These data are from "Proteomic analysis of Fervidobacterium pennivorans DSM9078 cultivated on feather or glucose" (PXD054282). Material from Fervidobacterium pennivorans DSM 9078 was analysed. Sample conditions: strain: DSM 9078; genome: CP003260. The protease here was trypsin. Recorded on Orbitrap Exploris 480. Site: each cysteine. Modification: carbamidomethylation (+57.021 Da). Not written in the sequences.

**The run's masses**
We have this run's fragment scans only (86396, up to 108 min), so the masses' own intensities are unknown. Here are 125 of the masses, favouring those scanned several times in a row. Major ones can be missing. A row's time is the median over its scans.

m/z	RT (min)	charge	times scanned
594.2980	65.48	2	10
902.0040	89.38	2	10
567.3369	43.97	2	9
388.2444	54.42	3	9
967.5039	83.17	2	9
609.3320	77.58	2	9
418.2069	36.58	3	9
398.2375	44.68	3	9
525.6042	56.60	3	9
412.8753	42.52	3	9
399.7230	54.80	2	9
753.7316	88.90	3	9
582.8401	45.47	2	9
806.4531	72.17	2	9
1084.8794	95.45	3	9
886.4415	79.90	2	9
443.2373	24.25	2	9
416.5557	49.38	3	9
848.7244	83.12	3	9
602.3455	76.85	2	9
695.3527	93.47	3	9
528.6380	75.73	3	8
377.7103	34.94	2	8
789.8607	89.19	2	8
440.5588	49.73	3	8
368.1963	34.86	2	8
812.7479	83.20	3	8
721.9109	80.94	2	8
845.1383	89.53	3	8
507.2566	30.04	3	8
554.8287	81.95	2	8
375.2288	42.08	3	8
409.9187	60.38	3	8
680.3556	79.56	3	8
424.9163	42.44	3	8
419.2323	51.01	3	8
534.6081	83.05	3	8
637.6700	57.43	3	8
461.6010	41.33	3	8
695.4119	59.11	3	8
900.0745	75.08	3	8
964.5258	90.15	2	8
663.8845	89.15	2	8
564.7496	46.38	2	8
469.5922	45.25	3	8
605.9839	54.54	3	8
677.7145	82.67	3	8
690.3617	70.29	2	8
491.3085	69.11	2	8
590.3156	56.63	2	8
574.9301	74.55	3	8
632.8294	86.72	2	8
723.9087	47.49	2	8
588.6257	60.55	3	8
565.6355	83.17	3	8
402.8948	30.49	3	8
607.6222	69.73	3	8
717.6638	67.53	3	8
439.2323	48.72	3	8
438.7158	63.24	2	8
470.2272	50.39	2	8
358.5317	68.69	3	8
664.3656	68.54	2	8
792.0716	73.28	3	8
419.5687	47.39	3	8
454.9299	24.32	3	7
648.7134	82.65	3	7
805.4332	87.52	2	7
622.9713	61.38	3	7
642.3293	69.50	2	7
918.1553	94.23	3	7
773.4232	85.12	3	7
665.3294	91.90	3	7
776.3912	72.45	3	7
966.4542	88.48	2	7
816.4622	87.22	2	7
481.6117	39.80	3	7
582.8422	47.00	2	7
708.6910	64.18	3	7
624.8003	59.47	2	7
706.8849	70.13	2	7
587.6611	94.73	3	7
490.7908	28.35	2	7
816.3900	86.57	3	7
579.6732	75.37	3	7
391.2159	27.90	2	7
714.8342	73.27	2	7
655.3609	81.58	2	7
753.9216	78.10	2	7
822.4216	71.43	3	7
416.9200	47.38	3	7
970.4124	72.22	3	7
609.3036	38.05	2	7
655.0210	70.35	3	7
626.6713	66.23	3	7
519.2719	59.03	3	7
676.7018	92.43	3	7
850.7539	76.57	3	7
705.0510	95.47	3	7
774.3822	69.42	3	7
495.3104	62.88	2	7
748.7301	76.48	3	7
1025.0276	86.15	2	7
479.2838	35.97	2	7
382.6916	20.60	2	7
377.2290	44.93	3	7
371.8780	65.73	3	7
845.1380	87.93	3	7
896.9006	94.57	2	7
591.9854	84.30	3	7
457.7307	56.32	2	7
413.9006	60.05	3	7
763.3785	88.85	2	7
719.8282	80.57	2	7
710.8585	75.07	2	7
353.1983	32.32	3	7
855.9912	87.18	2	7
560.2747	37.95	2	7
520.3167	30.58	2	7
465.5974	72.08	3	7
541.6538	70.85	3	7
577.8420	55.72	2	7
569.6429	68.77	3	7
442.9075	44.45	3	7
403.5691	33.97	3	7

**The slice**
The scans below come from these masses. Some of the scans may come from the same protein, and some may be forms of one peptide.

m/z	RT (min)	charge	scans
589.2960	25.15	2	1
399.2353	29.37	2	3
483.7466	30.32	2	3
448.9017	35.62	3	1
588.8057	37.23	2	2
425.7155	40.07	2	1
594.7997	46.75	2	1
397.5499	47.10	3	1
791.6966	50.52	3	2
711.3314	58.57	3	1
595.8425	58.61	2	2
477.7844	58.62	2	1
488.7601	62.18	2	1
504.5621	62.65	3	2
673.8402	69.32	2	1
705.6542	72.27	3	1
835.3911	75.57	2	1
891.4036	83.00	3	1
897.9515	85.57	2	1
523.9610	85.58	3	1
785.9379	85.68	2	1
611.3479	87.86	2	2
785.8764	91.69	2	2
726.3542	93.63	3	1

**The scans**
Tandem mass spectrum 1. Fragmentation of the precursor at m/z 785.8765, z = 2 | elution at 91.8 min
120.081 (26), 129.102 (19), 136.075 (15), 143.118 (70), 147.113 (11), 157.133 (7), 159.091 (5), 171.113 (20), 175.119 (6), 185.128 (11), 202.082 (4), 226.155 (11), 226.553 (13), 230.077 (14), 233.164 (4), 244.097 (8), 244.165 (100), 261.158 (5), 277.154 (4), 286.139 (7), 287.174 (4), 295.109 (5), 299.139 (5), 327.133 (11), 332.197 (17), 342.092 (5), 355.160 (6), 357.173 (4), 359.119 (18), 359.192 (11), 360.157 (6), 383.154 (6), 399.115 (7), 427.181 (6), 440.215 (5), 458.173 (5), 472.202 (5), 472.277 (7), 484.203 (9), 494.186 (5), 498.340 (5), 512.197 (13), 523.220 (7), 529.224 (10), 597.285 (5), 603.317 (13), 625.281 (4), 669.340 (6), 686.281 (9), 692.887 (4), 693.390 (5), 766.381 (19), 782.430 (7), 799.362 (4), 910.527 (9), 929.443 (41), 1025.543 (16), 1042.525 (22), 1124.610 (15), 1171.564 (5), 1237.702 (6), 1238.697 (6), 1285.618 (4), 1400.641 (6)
Hits:
1. GIDNEIYYMLDPK: confident
Matched peaks: 129.10 is y1-H2O | 136.08 is imm Y | 143.12 is a2 | 147.11 is y1 | 171.11 is b2 | 202.08 is int DN-CO | 226.16 is y2-H2O | 230.08 is int DN | 244.17 is y2 | 277.15 is int IY | 286.14 is b3 | 295.11 is int YM | 299.14 is int YY-CO | 327.13 is int YY | 357.17 is int NEI | 359.12 is int DNE | 359.19 is y3 | 360.16 is int MLD | 383.15 is b4-NH3 | 440.22 is int IYY | 458.17 is int YYM | 472.20 is int IDNE | 472.28 is y4 | 512.20 is b5-NH3 | 523.22 is int YMLD | 529.22 is b5 | 603.32 is y5 | 625.28 is b6-NH3 | 766.38 is y6 | 929.44 is y7 | 1042.53 is y8 | 1171.56 is y9 | 1285.62 is y10 | 1400.64 is y11

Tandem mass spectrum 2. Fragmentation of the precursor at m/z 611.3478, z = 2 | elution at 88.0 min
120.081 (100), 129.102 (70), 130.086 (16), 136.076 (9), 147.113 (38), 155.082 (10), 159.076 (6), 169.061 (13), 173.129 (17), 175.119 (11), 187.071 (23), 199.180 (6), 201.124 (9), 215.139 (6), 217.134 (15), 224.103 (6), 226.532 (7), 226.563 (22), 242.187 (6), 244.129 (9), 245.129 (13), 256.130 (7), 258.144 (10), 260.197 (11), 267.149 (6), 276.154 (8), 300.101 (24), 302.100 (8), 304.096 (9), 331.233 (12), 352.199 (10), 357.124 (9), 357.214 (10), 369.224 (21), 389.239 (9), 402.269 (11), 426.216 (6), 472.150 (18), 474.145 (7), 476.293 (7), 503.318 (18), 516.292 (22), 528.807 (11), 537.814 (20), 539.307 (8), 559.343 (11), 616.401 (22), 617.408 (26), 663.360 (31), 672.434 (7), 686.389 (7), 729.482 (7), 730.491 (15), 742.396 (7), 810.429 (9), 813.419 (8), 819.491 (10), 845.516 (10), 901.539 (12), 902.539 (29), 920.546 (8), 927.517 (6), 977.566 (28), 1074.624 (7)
Hits:
1. FPGTFLGIIEK: confident
Matched peaks: 120.08 is imm F | 129.10 is y1-H2O | 130.09 is y1-NH3 | 147.11 is y1 | 217.13 is a2 | 245.13 is b2 | 256.13 is int PGT | 258.14 is y2-H2O | 276.15 is y2 | 389.24 is y3 | 528.81 is y10-H2O 2+ | 537.81 is y10 2+ | 559.34 is y5 | 672.43 is y6 | 819.49 is y7 | 902.54 is y8-H2O | 920.55 is y8 | 977.57 is y9 | 1074.62 is y10
Apparently also in the isolation window: SLKFPMTNTFFFPPR, 3+, precursor 610.65. Ions: 175.12 is y1 | 201.12 is b2 | 369.22 is y3 | 516.29 is y4 | 663.36 is y5 | 810.43 is y6

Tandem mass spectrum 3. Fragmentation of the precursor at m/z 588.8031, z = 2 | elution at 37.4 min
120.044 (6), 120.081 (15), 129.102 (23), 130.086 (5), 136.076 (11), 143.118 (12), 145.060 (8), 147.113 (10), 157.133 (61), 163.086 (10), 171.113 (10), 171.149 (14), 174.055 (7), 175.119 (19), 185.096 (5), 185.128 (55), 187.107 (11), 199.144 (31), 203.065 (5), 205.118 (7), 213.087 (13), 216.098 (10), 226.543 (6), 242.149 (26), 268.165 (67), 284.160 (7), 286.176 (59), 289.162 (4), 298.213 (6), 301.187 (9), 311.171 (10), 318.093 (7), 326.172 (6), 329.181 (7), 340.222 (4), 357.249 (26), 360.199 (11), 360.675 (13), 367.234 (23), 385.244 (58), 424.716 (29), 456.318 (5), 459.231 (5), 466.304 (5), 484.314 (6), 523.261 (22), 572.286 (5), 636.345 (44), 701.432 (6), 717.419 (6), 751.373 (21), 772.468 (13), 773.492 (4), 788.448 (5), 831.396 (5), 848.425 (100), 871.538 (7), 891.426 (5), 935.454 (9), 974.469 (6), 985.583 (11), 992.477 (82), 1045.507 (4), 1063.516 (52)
Hits:
1. IAGSPDLYANR: confident
Matched peaks: 136.08 is imm Y | 145.06 is int GS | 157.13 is a2 | 175.12 is y1 | 185.13 is b2 | 213.09 is int PD | 216.10 is int AGS | 242.15 is b3 | 289.16 is y2 | 301.19 is a4 | 311.17 is b4-H2O | 326.17 is int PDL | 329.18 is b4 | 360.20 is y3 | 424.72 is y7 2+ | 459.23 is y8-H2O 2+ | 523.26 is y4 | 636.35 is y5 | 751.37 is y6 | 831.40 is y7-NH3 | 848.43 is y7 | 935.45 is y8 | 974.47 is y9-H2O | 992.48 is y9 | 1045.51 is y10-H2O | 1063.52 is y10

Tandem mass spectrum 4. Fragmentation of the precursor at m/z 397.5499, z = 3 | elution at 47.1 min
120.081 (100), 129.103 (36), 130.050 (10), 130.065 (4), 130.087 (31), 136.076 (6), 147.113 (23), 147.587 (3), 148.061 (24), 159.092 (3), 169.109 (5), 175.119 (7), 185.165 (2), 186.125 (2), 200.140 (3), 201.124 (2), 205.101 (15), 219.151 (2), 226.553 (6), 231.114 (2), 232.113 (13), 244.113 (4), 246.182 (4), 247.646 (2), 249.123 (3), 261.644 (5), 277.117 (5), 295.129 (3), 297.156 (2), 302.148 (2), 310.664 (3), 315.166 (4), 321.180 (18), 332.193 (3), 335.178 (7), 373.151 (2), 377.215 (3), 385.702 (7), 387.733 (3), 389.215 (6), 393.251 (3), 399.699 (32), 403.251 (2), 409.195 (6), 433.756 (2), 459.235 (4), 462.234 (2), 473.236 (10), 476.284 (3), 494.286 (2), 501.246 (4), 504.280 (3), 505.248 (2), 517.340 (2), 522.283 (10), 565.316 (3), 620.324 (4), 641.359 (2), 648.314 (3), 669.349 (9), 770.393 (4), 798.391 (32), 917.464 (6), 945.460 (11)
Hits:
1. HRDLFEFVK: confident
Matched peaks: 120.08 is imm F | 129.10 is y1-H2O | 130.09 is y1-NH3 | 147.11 is y1 | 147.59 is b2 2+ | 205.10 is b3 2+ | 246.18 is y2 | 249.12 is int FE-CO | 261.64 is b4 2+ | 277.12 is int FE | 335.18 is b5 2+ | 393.25 is y3 | 399.70 is b6 2+ | 409.20 is b3 | 473.24 is b7 2+ | 494.29 is a4 | 504.28 is y4-H2O | 505.25 is b4-NH3 | 522.28 is b4 | 641.36 is a5 | 669.35 is b5 | 770.39 is a6 | 798.39 is b6 | 917.46 is a7 | 945.46 is b7

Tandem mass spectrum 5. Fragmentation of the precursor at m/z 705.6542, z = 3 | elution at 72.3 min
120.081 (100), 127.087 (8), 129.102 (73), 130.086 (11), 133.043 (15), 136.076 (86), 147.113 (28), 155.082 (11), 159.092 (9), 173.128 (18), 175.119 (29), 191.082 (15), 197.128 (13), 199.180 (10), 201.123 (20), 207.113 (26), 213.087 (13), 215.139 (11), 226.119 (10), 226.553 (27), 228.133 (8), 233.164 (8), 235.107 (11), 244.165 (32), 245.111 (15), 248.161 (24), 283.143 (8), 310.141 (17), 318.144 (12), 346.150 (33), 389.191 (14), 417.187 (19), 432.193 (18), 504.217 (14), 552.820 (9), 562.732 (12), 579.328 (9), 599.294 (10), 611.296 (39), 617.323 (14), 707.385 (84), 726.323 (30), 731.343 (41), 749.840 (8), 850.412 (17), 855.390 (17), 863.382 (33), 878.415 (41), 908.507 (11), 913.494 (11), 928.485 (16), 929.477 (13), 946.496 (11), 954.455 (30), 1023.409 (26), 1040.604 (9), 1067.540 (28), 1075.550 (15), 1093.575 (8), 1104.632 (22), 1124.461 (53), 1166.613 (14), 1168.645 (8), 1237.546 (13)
Hits:
1. [-17.0265]-QPHASINFITCHDGFTMR: confident
Matched peaks: 120.08 is imm F | 133.04 is imm C(cam) | 175.12 is y1 | 191.08 is b2-H2O | 346.15 is b3 | 389.19 is y3-H2O | 417.19 is b4 | 432.19 is y7 2+ | 504.22 is b5 | 562.73 is y9 2+ | 599.29 is b6-H2O | 611.30 is y5 | 726.32 is y6 | 731.34 is b7 | 863.38 is y7 | 878.42 is b8 | 1023.41 is y8 | 1124.46 is y9 | 1237.55 is y10

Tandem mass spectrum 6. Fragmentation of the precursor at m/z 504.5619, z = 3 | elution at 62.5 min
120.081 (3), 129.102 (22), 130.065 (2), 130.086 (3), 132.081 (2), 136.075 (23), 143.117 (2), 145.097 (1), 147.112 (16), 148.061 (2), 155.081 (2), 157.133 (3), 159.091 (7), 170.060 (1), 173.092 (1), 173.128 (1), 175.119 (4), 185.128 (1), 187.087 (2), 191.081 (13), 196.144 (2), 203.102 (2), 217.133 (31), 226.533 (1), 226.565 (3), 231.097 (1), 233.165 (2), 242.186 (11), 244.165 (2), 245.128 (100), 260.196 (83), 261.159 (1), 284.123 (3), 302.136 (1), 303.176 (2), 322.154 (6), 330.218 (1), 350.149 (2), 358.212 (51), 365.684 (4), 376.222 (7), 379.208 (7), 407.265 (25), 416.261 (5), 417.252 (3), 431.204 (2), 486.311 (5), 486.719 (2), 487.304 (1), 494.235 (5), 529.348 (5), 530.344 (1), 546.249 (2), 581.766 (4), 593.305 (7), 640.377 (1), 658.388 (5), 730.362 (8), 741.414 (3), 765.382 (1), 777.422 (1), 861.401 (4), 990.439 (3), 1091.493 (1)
Hits:
1. YWATEMHVDGFR: confident
Matched peaks: 120.08 is imm F | 136.08 is imm Y | 159.09 is imm W | 175.12 is y1 | 322.15 is a2 | 350.15 is b2 | 365.68 is y6 2+ | 379.21 is y3 | 431.20 is y7 2+ | 486.72 is y8-H2O 2+ | 494.24 is y4 | 546.25 is y9 2+ | 581.77 is y10 2+ | 593.31 is y5 | 730.36 is y6 | 861.40 is y7 | 990.44 is y8 | 1091.49 is y9
Apparently also in the isolation window: ALEKVEALEIIQR, 3+, precursor 504.63. Ions: 185.13 is b2 | 303.18 is y2 | 416.26 is y3 | 529.35 is y4 | 658.39 is y5 | 741.41 is b7

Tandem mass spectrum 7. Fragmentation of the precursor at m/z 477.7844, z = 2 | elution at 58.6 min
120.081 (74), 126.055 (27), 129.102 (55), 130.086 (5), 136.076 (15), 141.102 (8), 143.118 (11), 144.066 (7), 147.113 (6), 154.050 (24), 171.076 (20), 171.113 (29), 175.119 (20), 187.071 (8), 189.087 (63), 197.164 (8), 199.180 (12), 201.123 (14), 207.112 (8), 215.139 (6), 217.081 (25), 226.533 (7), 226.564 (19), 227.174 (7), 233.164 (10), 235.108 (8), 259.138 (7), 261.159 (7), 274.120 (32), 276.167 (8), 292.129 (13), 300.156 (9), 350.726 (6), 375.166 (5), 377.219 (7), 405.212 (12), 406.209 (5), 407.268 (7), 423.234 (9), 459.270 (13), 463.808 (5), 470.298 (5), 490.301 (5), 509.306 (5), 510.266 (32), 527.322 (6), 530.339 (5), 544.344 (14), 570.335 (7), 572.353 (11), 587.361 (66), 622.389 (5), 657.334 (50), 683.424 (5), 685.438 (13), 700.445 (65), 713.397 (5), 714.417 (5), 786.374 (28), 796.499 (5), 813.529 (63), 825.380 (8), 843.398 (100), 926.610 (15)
Hits: not identified
Seems to contain ions of: SEGSFILLGQVRK, 3+, precursor 478.61. Ions: 147.11 is y1 | 217.08 is b2 | 530.34 is y4 | 587.36 is y5 | 700.45 is y6 | 813.53 is y7 | 926.61 is y8

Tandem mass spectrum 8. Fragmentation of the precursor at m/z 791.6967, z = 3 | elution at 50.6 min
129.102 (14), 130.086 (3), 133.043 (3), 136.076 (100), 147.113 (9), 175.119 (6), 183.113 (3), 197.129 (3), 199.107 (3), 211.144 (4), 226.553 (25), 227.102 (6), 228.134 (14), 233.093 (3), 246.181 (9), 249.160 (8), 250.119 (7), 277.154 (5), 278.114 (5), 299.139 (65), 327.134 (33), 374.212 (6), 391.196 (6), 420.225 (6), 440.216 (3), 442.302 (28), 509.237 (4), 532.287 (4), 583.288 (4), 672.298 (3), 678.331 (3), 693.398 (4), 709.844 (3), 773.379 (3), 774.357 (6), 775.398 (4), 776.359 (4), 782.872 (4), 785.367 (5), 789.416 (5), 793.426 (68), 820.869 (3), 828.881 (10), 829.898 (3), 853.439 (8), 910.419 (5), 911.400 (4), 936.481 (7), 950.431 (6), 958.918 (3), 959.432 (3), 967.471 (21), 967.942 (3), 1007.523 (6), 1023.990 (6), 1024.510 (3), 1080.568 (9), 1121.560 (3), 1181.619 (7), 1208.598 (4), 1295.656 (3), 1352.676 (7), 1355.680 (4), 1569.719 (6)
Hits:
1. YYLNYSGCGNTLNCNHPVVK: confident
Matched peaks: 129.10 is y1-H2O | 130.09 is y1-NH3 | 133.04 is imm C(cam) | 136.08 is imm Y | 147.11 is y1 | 197.13 is int PV | 228.13 is int LN | 246.18 is y2 | 249.16 is int YL-CO | 250.12 is int NY-CO | 277.15 is int YL | 278.11 is int NY | 299.14 is a2 | 327.13 is b2 | 391.20 is int YLN | 440.22 is b3 | 442.30 is y4 | 693.40 is y6 | 776.36 is y14-H2O 2+ | 785.37 is y14 2+ | 828.88 is y15 2+ | 853.44 is y7 | 910.42 is y16 2+ | 958.92 is y17-NH3 2+ | 967.47 is y8 | 1023.99 is y18 2+ | 1080.57 is y9 | 1181.62 is y10 | 1295.66 is y11 | 1352.68 is y12 | 1569.72 is y14

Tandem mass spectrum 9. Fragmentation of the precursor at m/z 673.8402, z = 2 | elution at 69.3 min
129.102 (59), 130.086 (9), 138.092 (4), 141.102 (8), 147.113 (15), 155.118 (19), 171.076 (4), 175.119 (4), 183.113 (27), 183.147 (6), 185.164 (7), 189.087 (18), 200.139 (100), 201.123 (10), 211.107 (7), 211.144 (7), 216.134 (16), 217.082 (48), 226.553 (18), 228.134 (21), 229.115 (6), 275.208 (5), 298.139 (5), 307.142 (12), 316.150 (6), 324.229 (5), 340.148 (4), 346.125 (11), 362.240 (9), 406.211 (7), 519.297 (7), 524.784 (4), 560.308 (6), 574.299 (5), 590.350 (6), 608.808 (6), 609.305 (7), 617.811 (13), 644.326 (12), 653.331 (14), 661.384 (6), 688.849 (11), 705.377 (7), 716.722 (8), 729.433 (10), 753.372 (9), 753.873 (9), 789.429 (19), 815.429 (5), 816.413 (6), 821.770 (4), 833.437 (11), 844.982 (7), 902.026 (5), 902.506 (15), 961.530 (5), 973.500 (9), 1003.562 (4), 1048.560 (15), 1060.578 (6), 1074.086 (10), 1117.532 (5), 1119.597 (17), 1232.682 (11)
Hits:
1. GDNGTIQELMLR: probable
Matched peaks: 175.12 is y1 | 789.43 is y6 | 902.51 is y7 | 1003.56 is y8 | 1060.58 is y9

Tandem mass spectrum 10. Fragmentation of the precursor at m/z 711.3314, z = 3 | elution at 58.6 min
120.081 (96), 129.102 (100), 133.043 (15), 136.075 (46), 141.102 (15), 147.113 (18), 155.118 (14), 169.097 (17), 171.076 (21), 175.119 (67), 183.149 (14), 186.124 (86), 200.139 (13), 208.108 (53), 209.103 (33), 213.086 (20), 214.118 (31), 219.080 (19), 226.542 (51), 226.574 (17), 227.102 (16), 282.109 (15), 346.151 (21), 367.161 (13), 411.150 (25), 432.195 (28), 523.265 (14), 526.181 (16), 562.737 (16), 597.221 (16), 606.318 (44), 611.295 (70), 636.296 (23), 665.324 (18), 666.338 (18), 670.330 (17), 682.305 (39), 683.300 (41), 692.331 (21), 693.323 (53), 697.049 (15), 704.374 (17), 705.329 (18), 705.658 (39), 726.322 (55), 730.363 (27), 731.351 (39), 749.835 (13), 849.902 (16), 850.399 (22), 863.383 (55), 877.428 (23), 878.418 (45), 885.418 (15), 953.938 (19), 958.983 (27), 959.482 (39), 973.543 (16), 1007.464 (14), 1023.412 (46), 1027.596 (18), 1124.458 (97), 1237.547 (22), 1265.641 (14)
Compared with scan 5, the neutral mass is about 17.03 Da heavier. Shared peaks include scan 5's y5, y6, y7, y7 2+, y8, y9, y9 2+ and y10.
Hits:
1. QPHASINFITCHDGFTMR: confident
Matched peaks: 120.08 is imm F | 133.04 is imm C(cam) | 175.12 is y1 | 208.11 is b2-H2O | 209.10 is int HA | 346.15 is b3-NH3 | 432.20 is y7 2+ | 562.74 is y9 2+ | 611.30 is y5 | 636.30 is y16 3+ | 705.33 is precursor-H2O 3+ | 705.66 is precursor-NH3 3+ | 726.32 is y6 | 730.36 is b7-H2O | 731.35 is b7-NH3 | 749.84 is y12 2+ | 849.90 is y14 2+ | 850.40 is y14 2+ M+1 | 863.38 is y7 | 877.43 is b8-H2O | 878.42 is b8-NH3 | 885.42 is y15 2+ | 953.94 is y16 2+ | 1023.41 is y8 | 1124.46 is y9 | 1237.55 is y10

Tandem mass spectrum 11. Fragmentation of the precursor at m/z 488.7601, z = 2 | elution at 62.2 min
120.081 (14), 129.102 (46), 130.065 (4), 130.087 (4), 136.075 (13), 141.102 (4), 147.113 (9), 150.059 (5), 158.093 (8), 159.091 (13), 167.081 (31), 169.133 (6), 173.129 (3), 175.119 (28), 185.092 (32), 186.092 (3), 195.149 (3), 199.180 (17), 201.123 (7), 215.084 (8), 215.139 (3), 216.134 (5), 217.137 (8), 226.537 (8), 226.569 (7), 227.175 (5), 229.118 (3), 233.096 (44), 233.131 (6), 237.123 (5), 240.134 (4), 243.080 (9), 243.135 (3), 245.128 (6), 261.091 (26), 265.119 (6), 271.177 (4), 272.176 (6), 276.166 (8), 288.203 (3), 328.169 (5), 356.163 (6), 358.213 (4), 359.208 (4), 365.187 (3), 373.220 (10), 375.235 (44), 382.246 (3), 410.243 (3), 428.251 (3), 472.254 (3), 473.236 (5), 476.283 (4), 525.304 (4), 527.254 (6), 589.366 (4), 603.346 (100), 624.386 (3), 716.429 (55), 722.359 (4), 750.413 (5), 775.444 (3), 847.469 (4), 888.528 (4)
Hits:
1. EMIIDSLR: confident
Matched peaks: 158.09 is y1-NH3 | 173.13 is int SL-CO | 175.12 is y1 | 199.18 is int II-CO | 201.12 is int SL | 227.18 is int II | 229.12 is int ID | 233.10 is a2 | 237.12 is y4-NH3 2+ | 243.08 is b2-H2O | 261.09 is b2 | 271.18 is y2-NH3 | 288.20 is y2 | 356.16 is b3-H2O | 358.21 is y3-NH3 | 375.24 is y3 | 472.25 is y4-H2O | 473.24 is y4-NH3 | 603.35 is y5 | 716.43 is y6 | 847.47 is y7
Apparently also in the isolation window: NAVYELWLSNKK, 3+, precursor 488.93. Ions: 147.11 is y1 | 476.28 is y4 | 589.37 is y5 | 775.44 is y6 | 888.53 is y7

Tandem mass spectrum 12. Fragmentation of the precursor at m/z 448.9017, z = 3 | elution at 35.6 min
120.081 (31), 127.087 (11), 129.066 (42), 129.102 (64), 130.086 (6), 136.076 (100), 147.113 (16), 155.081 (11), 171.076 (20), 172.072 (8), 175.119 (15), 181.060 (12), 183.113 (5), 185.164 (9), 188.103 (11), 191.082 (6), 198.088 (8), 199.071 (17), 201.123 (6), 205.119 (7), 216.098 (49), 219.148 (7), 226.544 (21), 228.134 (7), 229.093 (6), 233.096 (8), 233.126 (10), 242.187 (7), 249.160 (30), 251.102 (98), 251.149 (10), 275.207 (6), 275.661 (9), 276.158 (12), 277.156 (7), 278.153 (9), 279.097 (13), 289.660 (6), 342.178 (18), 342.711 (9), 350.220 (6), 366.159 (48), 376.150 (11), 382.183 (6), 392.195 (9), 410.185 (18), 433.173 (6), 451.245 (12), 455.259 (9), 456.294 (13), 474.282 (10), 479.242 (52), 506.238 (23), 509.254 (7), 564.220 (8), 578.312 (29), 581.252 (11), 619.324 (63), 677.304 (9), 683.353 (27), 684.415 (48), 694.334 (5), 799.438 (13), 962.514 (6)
Hits:
1. IDGPYDPINGKR: probable
Matched peaks: 136.08 is imm Y | 175.12 is y1 | 201.12 is a2 | 342.71 is y6 2+ | 474.28 is y4 | 684.42 is y6 | 799.44 is y7 | 962.51 is y8

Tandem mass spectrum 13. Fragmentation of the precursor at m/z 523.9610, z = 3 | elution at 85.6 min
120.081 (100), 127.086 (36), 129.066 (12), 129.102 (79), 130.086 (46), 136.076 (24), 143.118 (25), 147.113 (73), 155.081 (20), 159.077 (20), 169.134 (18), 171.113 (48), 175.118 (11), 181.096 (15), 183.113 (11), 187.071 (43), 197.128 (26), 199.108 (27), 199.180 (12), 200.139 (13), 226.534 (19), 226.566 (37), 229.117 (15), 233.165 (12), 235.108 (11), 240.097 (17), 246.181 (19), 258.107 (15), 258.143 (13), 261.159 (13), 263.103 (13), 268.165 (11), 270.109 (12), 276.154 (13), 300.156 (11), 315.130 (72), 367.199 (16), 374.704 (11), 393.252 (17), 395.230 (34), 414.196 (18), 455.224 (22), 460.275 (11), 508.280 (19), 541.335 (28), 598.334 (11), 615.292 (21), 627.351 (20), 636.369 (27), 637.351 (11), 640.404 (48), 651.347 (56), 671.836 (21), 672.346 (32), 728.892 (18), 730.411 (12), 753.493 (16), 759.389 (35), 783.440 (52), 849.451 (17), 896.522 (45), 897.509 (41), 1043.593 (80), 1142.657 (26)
Hits:
1. LGEQVFLFKDFVK: confident
Matched peaks: 120.08 is imm F | 129.10 is y1-H2O | 130.09 is y1-NH3 | 143.12 is a2 | 147.11 is y1 | 171.11 is b2 | 197.13 is y3 2+ | 246.18 is y2 | 300.16 is b3 | 315.13 is int GEQ | 393.25 is y3 | 414.20 is int GEQV | 508.28 is y4 | 627.35 is y10-NH3 2+ | 636.37 is y5 | 728.89 is y12 2+ | 783.44 is y6 | 896.52 is y7 | 1043.59 is y8 | 1142.66 is y9

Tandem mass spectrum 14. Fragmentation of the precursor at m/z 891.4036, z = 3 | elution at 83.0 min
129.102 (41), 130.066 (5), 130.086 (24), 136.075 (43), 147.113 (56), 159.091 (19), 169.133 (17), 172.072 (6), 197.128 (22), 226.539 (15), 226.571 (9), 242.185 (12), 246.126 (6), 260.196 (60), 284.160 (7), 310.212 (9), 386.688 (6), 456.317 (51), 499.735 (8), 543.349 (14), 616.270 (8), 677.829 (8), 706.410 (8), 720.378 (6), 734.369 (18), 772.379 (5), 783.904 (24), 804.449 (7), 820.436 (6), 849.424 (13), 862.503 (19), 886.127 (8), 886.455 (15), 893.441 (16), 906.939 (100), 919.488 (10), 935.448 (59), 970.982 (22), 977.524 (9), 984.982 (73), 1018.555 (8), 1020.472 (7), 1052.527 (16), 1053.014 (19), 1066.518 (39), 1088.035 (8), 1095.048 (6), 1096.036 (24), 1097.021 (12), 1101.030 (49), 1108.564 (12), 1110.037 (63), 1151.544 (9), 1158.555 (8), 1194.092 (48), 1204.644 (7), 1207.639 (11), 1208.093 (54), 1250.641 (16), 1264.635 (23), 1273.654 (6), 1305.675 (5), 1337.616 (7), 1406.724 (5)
Hits:
1. GNNNAYCIDDETTWVDWTLKEK: probable
Matched peaks: 129.10 is y1-H2O | 130.07 is y2-NH3 2+ | 130.09 is y1-NH3 | 136.08 is imm Y | 147.11 is y1 | 159.09 is imm W | 172.07 is b2 | 804.45 is y6 | 919.49 is y7 | 1018.56 is y8 | 1204.64 is y9 | 1305.68 is y10 | 1406.72 is y11

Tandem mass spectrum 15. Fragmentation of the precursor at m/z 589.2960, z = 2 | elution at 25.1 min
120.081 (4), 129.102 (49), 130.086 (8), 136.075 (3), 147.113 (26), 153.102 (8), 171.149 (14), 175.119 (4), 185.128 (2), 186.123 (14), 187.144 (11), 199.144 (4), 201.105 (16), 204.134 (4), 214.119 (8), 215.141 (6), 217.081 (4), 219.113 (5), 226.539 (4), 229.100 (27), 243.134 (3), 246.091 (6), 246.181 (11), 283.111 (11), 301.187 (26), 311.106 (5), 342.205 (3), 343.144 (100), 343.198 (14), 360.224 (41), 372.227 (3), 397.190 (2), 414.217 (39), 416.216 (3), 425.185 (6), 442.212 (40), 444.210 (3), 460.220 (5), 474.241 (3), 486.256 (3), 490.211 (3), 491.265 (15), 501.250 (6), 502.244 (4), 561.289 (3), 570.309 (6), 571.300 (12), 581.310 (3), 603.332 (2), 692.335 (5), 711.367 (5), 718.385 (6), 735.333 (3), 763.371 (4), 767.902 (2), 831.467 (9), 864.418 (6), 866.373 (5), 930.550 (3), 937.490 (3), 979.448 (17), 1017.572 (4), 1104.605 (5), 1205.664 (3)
Hits:
1. VVDTAQEYPR: probable
Matched peaks: 136.08 is imm Y | 171.15 is a2 | 175.12 is y1 | 199.14 is b2 | 486.26 is b5 | 692.34 is y5 | 763.37 is y6 | 864.42 is y7 | 979.45 is y8

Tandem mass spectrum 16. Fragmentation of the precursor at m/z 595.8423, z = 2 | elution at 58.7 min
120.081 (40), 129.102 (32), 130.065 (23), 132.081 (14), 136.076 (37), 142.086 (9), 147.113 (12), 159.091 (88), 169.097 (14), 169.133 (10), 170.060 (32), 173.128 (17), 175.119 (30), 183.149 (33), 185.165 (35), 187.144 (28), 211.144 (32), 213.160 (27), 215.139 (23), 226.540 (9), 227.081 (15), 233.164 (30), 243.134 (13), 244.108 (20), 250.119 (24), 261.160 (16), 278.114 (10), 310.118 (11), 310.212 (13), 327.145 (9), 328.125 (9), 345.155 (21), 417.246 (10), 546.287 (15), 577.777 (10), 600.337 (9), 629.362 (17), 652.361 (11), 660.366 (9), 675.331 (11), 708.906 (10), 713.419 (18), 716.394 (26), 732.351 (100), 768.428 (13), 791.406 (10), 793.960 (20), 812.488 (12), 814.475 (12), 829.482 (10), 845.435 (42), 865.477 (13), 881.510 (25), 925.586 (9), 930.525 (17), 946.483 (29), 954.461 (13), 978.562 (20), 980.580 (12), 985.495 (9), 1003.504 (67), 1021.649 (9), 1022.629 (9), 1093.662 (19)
Hits:
1. LFTISPTANVK: probable
Matched peaks: 120.08 is imm F | 129.10 is y1-H2O | 147.11 is y1 | 233.16 is a2 | 261.16 is b2 | 629.36 is y6 | 716.39 is y7 | 829.48 is y8 | 930.53 is y9
Apparently also in the isolation window: WGTIGEELER, 2+, precursor 595.30. Ions: 175.12 is y1 | 244.11 is b2 | 345.16 is b3 | 417.25 is y3 | 546.29 is y4 | 675.33 is y5 | 732.35 is y6 | 845.44 is y7 | 946.48 is y8 | 1003.50 is y9

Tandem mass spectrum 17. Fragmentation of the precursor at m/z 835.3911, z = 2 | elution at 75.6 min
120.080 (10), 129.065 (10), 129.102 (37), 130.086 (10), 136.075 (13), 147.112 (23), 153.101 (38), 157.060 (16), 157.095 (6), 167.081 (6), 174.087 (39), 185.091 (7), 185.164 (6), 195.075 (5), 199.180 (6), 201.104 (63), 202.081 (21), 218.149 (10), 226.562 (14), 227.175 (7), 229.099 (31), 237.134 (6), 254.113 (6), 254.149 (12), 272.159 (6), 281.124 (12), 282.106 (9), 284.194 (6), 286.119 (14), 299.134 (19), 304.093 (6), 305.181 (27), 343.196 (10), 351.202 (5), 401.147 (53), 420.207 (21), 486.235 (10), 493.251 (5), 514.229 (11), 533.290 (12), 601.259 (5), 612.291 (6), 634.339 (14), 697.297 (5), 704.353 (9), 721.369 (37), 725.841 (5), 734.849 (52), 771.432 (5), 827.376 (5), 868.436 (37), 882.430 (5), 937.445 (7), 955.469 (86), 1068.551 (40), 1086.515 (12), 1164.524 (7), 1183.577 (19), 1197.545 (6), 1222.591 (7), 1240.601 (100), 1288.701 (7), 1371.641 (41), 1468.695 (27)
Hits:
1. NSPMGDLSFSTLDSAK: confident
Matched peaks: 120.08 is imm F | 129.10 is y1-H2O | 130.09 is y1-NH3 | 147.11 is y1 | 157.10 is int SP-CO | 167.08 is int SP-H2O | 174.09 is a2 | 185.09 is int SP | 201.10 is int PM-CO | 202.08 is b2 | 218.15 is y2 | 229.10 is int PM | 281.12 is b3-H2O | 282.11 is b3-NH3 | 286.12 is int PMG | 299.13 is b3 | 304.09 is int MGD | 305.18 is y3 | 401.15 is int PMGD | 420.21 is y4 | 514.23 is int PMGDL | 533.29 is y5 | 601.26 is int PMGDLS | 612.29 is y12-NH3 2+ | 634.34 is y6 | 697.30 is b7-H2O | 721.37 is y7 | 725.84 is y14-H2O 2+ | 734.85 is y14 2+ | 868.44 is y8 | 955.47 is y9 | 1068.55 is y10 | 1183.58 is y11 | 1222.59 is y12-H2O | 1240.60 is y12 | 1371.64 is y13 | 1468.70 is y14

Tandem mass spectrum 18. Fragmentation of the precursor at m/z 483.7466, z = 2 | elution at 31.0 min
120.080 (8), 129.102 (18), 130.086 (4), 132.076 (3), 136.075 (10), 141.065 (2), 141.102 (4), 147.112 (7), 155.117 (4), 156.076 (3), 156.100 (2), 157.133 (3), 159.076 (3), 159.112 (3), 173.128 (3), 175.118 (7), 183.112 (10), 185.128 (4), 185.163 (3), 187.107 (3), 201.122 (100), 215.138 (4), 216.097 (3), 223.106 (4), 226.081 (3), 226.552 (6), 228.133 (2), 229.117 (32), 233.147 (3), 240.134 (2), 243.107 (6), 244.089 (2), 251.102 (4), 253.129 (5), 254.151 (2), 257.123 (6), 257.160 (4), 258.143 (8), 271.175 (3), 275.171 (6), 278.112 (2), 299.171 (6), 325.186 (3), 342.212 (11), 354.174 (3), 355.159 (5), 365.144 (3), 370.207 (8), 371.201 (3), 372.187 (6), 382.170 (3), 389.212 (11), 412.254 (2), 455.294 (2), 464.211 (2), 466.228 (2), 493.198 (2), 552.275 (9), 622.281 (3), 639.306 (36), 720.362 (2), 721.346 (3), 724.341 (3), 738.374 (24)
Hits:
1. DLVSYNQK: confident
Matched peaks: 129.10 is y1-H2O | 130.09 is y1-NH3 | 136.08 is imm Y | 147.11 is y1 | 159.11 is int VS-CO | 187.11 is int VS | 201.12 is a2 | 223.11 is int SY-CO | 229.12 is b2 | 243.11 is int NQ | 251.10 is int SY | 257.16 is y2-H2O | 258.14 is y2-NH3 | 275.17 is y2 | 278.11 is int YN | 365.14 is int SYN | 371.20 is y3-H2O | 372.19 is y3-NH3 | 389.21 is y3 | 464.21 is int VSYN | 493.20 is int SYNQ | 552.28 is y4 | 622.28 is y5-NH3 | 639.31 is y5 | 720.36 is y6-H2O | 721.35 is y6-NH3 | 738.37 is y6

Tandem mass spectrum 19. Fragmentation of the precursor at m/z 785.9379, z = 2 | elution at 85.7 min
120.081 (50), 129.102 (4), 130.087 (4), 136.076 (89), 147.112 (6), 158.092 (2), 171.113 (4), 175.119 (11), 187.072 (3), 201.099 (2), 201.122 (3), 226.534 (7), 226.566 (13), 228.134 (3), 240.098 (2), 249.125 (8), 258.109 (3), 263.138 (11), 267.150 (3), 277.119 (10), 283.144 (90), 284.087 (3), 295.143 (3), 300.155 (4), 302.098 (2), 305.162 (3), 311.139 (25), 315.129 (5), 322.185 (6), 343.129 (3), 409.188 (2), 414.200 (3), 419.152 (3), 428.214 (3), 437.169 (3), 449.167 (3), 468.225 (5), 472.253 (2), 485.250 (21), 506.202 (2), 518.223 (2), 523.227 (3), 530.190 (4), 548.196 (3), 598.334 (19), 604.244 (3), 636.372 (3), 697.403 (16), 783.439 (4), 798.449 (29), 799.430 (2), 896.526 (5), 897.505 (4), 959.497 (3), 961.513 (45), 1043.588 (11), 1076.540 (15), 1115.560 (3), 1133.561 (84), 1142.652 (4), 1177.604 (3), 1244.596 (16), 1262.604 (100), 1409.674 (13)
Hits:
1. LGEQVFLFKDFVK picked at isotope +1: probable
Matched peaks: 120.08 is imm F | 129.10 is y1-H2O | 130.09 is y1-NH3 | 147.11 is y1 | 171.11 is b2 | 300.16 is b3 | 428.21 is b4 | 636.37 is y5 | 783.44 is y6 | 896.53 is y7 | 1043.59 is y8 | 1142.65 is y9

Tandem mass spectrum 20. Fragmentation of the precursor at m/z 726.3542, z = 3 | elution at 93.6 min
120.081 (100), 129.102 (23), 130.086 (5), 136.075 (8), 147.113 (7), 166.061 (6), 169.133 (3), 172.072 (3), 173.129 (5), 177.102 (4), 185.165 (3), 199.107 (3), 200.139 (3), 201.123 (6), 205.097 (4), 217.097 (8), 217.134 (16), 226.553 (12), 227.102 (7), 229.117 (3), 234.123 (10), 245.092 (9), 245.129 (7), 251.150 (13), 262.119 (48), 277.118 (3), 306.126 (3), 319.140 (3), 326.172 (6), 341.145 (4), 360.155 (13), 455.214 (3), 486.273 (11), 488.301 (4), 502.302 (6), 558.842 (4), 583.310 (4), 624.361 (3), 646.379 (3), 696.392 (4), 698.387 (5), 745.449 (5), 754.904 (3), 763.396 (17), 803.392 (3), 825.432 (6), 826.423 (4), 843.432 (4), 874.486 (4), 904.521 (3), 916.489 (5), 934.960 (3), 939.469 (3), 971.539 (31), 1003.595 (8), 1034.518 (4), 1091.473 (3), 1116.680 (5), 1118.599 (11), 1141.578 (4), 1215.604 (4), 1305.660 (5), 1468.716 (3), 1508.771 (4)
Hits:
1. NGFEVILDVVYNHTGEGGEK: possible
Matched peaks: 120.08 is imm F | 129.10 is y1-H2O | 130.09 is y1-NH3 | 136.08 is imm Y | 147.11 is y1 | 172.07 is b2 | 319.14 is b3 | 1091.47 is y10

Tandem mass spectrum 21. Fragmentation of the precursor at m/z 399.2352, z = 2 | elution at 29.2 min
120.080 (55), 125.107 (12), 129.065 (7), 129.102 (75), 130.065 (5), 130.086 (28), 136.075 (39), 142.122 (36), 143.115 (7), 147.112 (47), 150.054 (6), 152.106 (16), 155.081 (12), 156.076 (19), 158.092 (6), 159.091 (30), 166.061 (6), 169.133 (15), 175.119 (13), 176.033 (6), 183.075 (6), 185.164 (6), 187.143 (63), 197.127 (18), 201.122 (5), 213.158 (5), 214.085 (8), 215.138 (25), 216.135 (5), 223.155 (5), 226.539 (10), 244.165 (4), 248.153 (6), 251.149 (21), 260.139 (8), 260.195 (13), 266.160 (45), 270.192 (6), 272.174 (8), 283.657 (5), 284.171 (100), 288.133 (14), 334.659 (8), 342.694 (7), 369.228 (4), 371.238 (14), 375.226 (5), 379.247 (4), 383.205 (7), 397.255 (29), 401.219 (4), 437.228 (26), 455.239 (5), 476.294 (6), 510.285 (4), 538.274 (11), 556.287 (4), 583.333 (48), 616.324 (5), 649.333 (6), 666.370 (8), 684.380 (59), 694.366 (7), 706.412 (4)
Hits: unassigned

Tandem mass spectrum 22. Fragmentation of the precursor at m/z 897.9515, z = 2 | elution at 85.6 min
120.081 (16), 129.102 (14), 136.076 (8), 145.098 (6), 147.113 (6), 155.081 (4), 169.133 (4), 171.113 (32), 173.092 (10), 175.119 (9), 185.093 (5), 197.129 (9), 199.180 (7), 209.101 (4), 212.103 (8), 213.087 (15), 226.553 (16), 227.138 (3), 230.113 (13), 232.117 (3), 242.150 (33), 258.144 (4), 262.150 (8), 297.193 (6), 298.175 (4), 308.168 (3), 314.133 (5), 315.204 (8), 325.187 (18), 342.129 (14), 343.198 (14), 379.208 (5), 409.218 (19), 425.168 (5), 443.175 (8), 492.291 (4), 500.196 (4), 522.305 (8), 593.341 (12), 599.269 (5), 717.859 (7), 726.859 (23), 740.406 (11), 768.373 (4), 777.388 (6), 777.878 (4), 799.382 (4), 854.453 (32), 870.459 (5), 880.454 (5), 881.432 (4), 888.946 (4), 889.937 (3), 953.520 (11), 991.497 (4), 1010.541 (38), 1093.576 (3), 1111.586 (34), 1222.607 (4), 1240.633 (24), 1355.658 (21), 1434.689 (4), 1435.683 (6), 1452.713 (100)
Hits:
1. LGATPDETGVNFAIFSR: confident
Matched peaks: 120.08 is imm F | 145.10 is int AT-CO | 155.08 is int AT-H2O | 171.11 is b2 | 173.09 is int AT | 175.12 is y1 | 185.09 is int PD-CO | 212.10 is int GAT-H2O | 213.09 is int PD | 230.11 is int GAT | 242.15 is b3 | 258.14 is int TGV | 262.15 is y2 | 314.13 is int TPD | 315.20 is a4 | 325.19 is b4-H2O | 342.13 is int PDE | 343.20 is b4 | 409.22 is y3 | 443.18 is int TPDE | 500.20 is int PDETG | 522.31 is y4 | 593.34 is y5 | 599.27 is int PDETGV | 717.86 is y13-H2O 2+ | 726.86 is y13 2+ | 740.41 is y6 | 768.37 is y14-H2O 2+ | 777.39 is y14 2+ | 854.45 is y7 | 888.95 is precursor-H2O 2+ | 953.52 is y8 | 1010.54 is y9 | 1093.58 is y10-H2O | 1111.59 is y10 | 1240.63 is y11 | 1355.66 is y12 | 1434.69 is y13-H2O | 1435.68 is y13-NH3 | 1452.71 is y13

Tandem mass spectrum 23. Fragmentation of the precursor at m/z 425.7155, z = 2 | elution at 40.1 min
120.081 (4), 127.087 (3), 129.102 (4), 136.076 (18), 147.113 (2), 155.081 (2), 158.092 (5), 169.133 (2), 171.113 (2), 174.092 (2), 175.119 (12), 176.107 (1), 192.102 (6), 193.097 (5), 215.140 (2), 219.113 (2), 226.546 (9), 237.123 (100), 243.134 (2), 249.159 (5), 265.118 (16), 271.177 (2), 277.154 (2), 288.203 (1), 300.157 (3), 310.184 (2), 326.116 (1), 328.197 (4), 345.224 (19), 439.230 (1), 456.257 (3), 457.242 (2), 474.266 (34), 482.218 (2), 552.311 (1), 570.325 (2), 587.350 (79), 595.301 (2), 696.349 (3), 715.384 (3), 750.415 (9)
Hits:
1. GPTICFR: probable
Matched peaks: 120.08 is imm F | 127.09 is a2 | 155.08 is b2 | 158.09 is y1-NH3 | 175.12 is y1 | 482.22 is y3 | 595.30 is y4 | 696.35 is y5
Apparently also in the isolation window: TYIEGLR, 2+, precursor 426.23. Ions: 265.12 is b2 | 288.20 is y2 | 345.22 is y3 | 474.27 is y4 | 587.35 is y5 | 750.42 is y6

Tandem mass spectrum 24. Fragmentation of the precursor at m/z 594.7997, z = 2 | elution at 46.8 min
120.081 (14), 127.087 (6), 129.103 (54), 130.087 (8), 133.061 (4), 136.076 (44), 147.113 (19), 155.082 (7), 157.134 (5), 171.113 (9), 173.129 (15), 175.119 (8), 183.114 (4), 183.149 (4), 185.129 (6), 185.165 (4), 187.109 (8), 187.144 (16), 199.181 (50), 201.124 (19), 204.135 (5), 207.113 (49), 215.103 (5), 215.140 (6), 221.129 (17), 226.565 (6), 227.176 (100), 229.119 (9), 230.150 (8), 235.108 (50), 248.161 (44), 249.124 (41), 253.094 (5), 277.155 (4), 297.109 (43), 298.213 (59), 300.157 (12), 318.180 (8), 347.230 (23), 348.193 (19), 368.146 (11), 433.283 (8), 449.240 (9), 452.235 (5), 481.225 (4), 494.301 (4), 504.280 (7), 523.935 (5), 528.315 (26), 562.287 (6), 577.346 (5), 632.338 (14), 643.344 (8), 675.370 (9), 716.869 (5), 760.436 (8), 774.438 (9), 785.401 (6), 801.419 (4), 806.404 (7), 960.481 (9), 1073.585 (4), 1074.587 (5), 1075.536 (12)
Relative to scan 12, the neutral mass is about 156.10 Da lighter. Moved by the same mass: that scan's y4 to 318.18 (y3 here), y6 to 528.32 (y5 here), y7 to 643.34 (y6 here), y8 to 806.40 (y7 here).
Hits:
1. IDGPYDPINGK: confident
Matched peaks: 129.10 is y1-H2O | 130.09 is y1-NH3 | 136.08 is imm Y | 147.11 is y1 | 187.11 is y2-NH3 | 201.12 is a2 | 204.14 is y2 | 229.12 is b2 | 318.18 is y3 | 452.24 is y8 2+ | 528.32 is y5 | 643.34 is y6 | 806.40 is y7 | 960.48 is y9
Apparently also in the isolation window: IGEIVIAQSEK, 2+, precursor 593.84. Ions: 171.11 is b2 | 300.16 is b3 | 562.29 is y5 | 675.37 is y6 | 774.44 is y7 | 1073.59 is y10

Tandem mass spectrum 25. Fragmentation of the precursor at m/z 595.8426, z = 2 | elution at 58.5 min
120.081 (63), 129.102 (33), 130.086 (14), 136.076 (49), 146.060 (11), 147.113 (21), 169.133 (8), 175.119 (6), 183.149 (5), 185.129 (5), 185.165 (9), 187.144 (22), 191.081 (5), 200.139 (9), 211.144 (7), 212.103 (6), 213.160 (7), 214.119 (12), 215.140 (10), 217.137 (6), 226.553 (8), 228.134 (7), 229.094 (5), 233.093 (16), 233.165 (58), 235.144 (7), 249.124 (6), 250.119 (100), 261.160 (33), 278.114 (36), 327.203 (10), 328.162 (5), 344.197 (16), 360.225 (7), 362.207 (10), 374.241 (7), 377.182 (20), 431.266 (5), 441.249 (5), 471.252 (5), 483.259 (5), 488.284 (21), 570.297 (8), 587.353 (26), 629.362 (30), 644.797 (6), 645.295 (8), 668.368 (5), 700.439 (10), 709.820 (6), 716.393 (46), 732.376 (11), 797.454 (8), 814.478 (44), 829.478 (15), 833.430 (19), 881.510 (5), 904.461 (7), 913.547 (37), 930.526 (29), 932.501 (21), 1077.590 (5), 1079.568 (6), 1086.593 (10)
Same precursor as scan 16 and at about the same time. Recurring here: scan 16's b2, y1, y6, y7, y8 and y9.
Hits:
1. LFTISPTANVK: confident
Matched peaks: 120.08 is imm F | 129.10 is y1-H2O | 130.09 is y1-NH3 | 147.11 is y1 | 233.17 is a2 | 261.16 is b2 | 344.20 is b3-H2O | 360.23 is y3 | 362.21 is b3 | 483.26 is int PTANV | 629.36 is y6 | 716.39 is y7 | 829.48 is y8 | 930.53 is y9 | 1077.59 is y10
Apparently also in the isolation window: NYVNIVNNLK, 2+, precursor 595.83. Ions: 278.11 is b2 | 374.24 is y3 | 377.18 is b3 | 488.28 is y4 | 587.35 is y5 | 700.44 is y6 | 814.48 is y7 | 913.55 is y8

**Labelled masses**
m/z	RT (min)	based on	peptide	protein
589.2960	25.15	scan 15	VVDTAQEYPR	Glycogen debranching enzyme GlgX (H9UA21)
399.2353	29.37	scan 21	unknown	-
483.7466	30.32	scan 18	DLVSYNQK	Glycogen debranching enzyme GlgX (H9UA21)
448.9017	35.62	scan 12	IDGPYDPINGKR	Glycogen debranching enzyme GlgX (H9UA21)
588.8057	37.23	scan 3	IAGSPDLYANR	Glycogen debranching enzyme GlgX (H9UA21)
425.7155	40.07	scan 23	GPTICFR	Glycogen debranching enzyme GlgX (H9UA21)
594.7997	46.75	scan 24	IDGPYDPINGK	Glycogen debranching enzyme GlgX (H9UA21)
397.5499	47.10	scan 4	HRDLFEFVK	Glycogen debranching enzyme GlgX (H9UA21)
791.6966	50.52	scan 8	YYLNYSGCGNTLNCNHPVVK	Glycogen debranching enzyme GlgX (H9UA21)
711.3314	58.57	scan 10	QPHASINFITCHDGFTMR	Glycogen debranching enzyme GlgX (H9UA21)
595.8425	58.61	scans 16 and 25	LFTISPTANVK	Glycogen debranching enzyme GlgX (H9UA21)
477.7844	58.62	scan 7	unknown	-
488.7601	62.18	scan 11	EMIIDSLR	Glycogen debranching enzyme GlgX (H9UA21)
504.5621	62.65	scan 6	YWATEMHVDGFR	Glycogen debranching enzyme GlgX (H9UA21)
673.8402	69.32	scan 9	GDNGTIQELMLR	Glycogen debranching enzyme GlgX (H9UA21)
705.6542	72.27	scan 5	[-17.0265]-QPHASINFITCHDGFTMR	Glycogen debranching enzyme GlgX (H9UA21)
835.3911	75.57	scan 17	NSPMGDLSFSTLDSAK	Glycogen debranching enzyme GlgX (H9UA21)
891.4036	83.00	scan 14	GNNNAYCIDDETTWVDWTLKEK	Glycogen debranching enzyme GlgX (H9UA21)
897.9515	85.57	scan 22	LGATPDETGVNFAIFSR	Glycogen debranching enzyme GlgX (H9UA21)
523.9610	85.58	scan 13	LGEQVFLFKDFVK	Glycogen debranching enzyme GlgX (H9UA21)
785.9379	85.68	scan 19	LGEQVFLFKDFVK picked at isotope +1	Glycogen debranching enzyme GlgX (H9UA21)
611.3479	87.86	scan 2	FPGTFLGIIEK	Glycogen debranching enzyme GlgX (H9UA21)
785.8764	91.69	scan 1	GIDNEIYYMLDPK	Glycogen debranching enzyme GlgX (H9UA21)
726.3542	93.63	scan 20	NGFEVILDVVYNHTGEGGEK (uncertain)	Glycogen debranching enzyme GlgX (H9UA21), if the peptide is right

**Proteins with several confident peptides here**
- Scans 1, 2, 3, 4, 5, 6, 8, 9, 10, 11, 12, 13, 14, 15, 16, 17, 18, 19, 22, 23, 24 and 25: 19 peptides of Glycogen debranching enzyme GlgX (Ferpe_0213, H9UA21). These scans cover residues 26-42, 94-105, 137-152, 189-210, 270-282, 307-326, 330-369, 442-490, 558-588 and 683-692 of its 720 residues. Scan 20 may belong here too.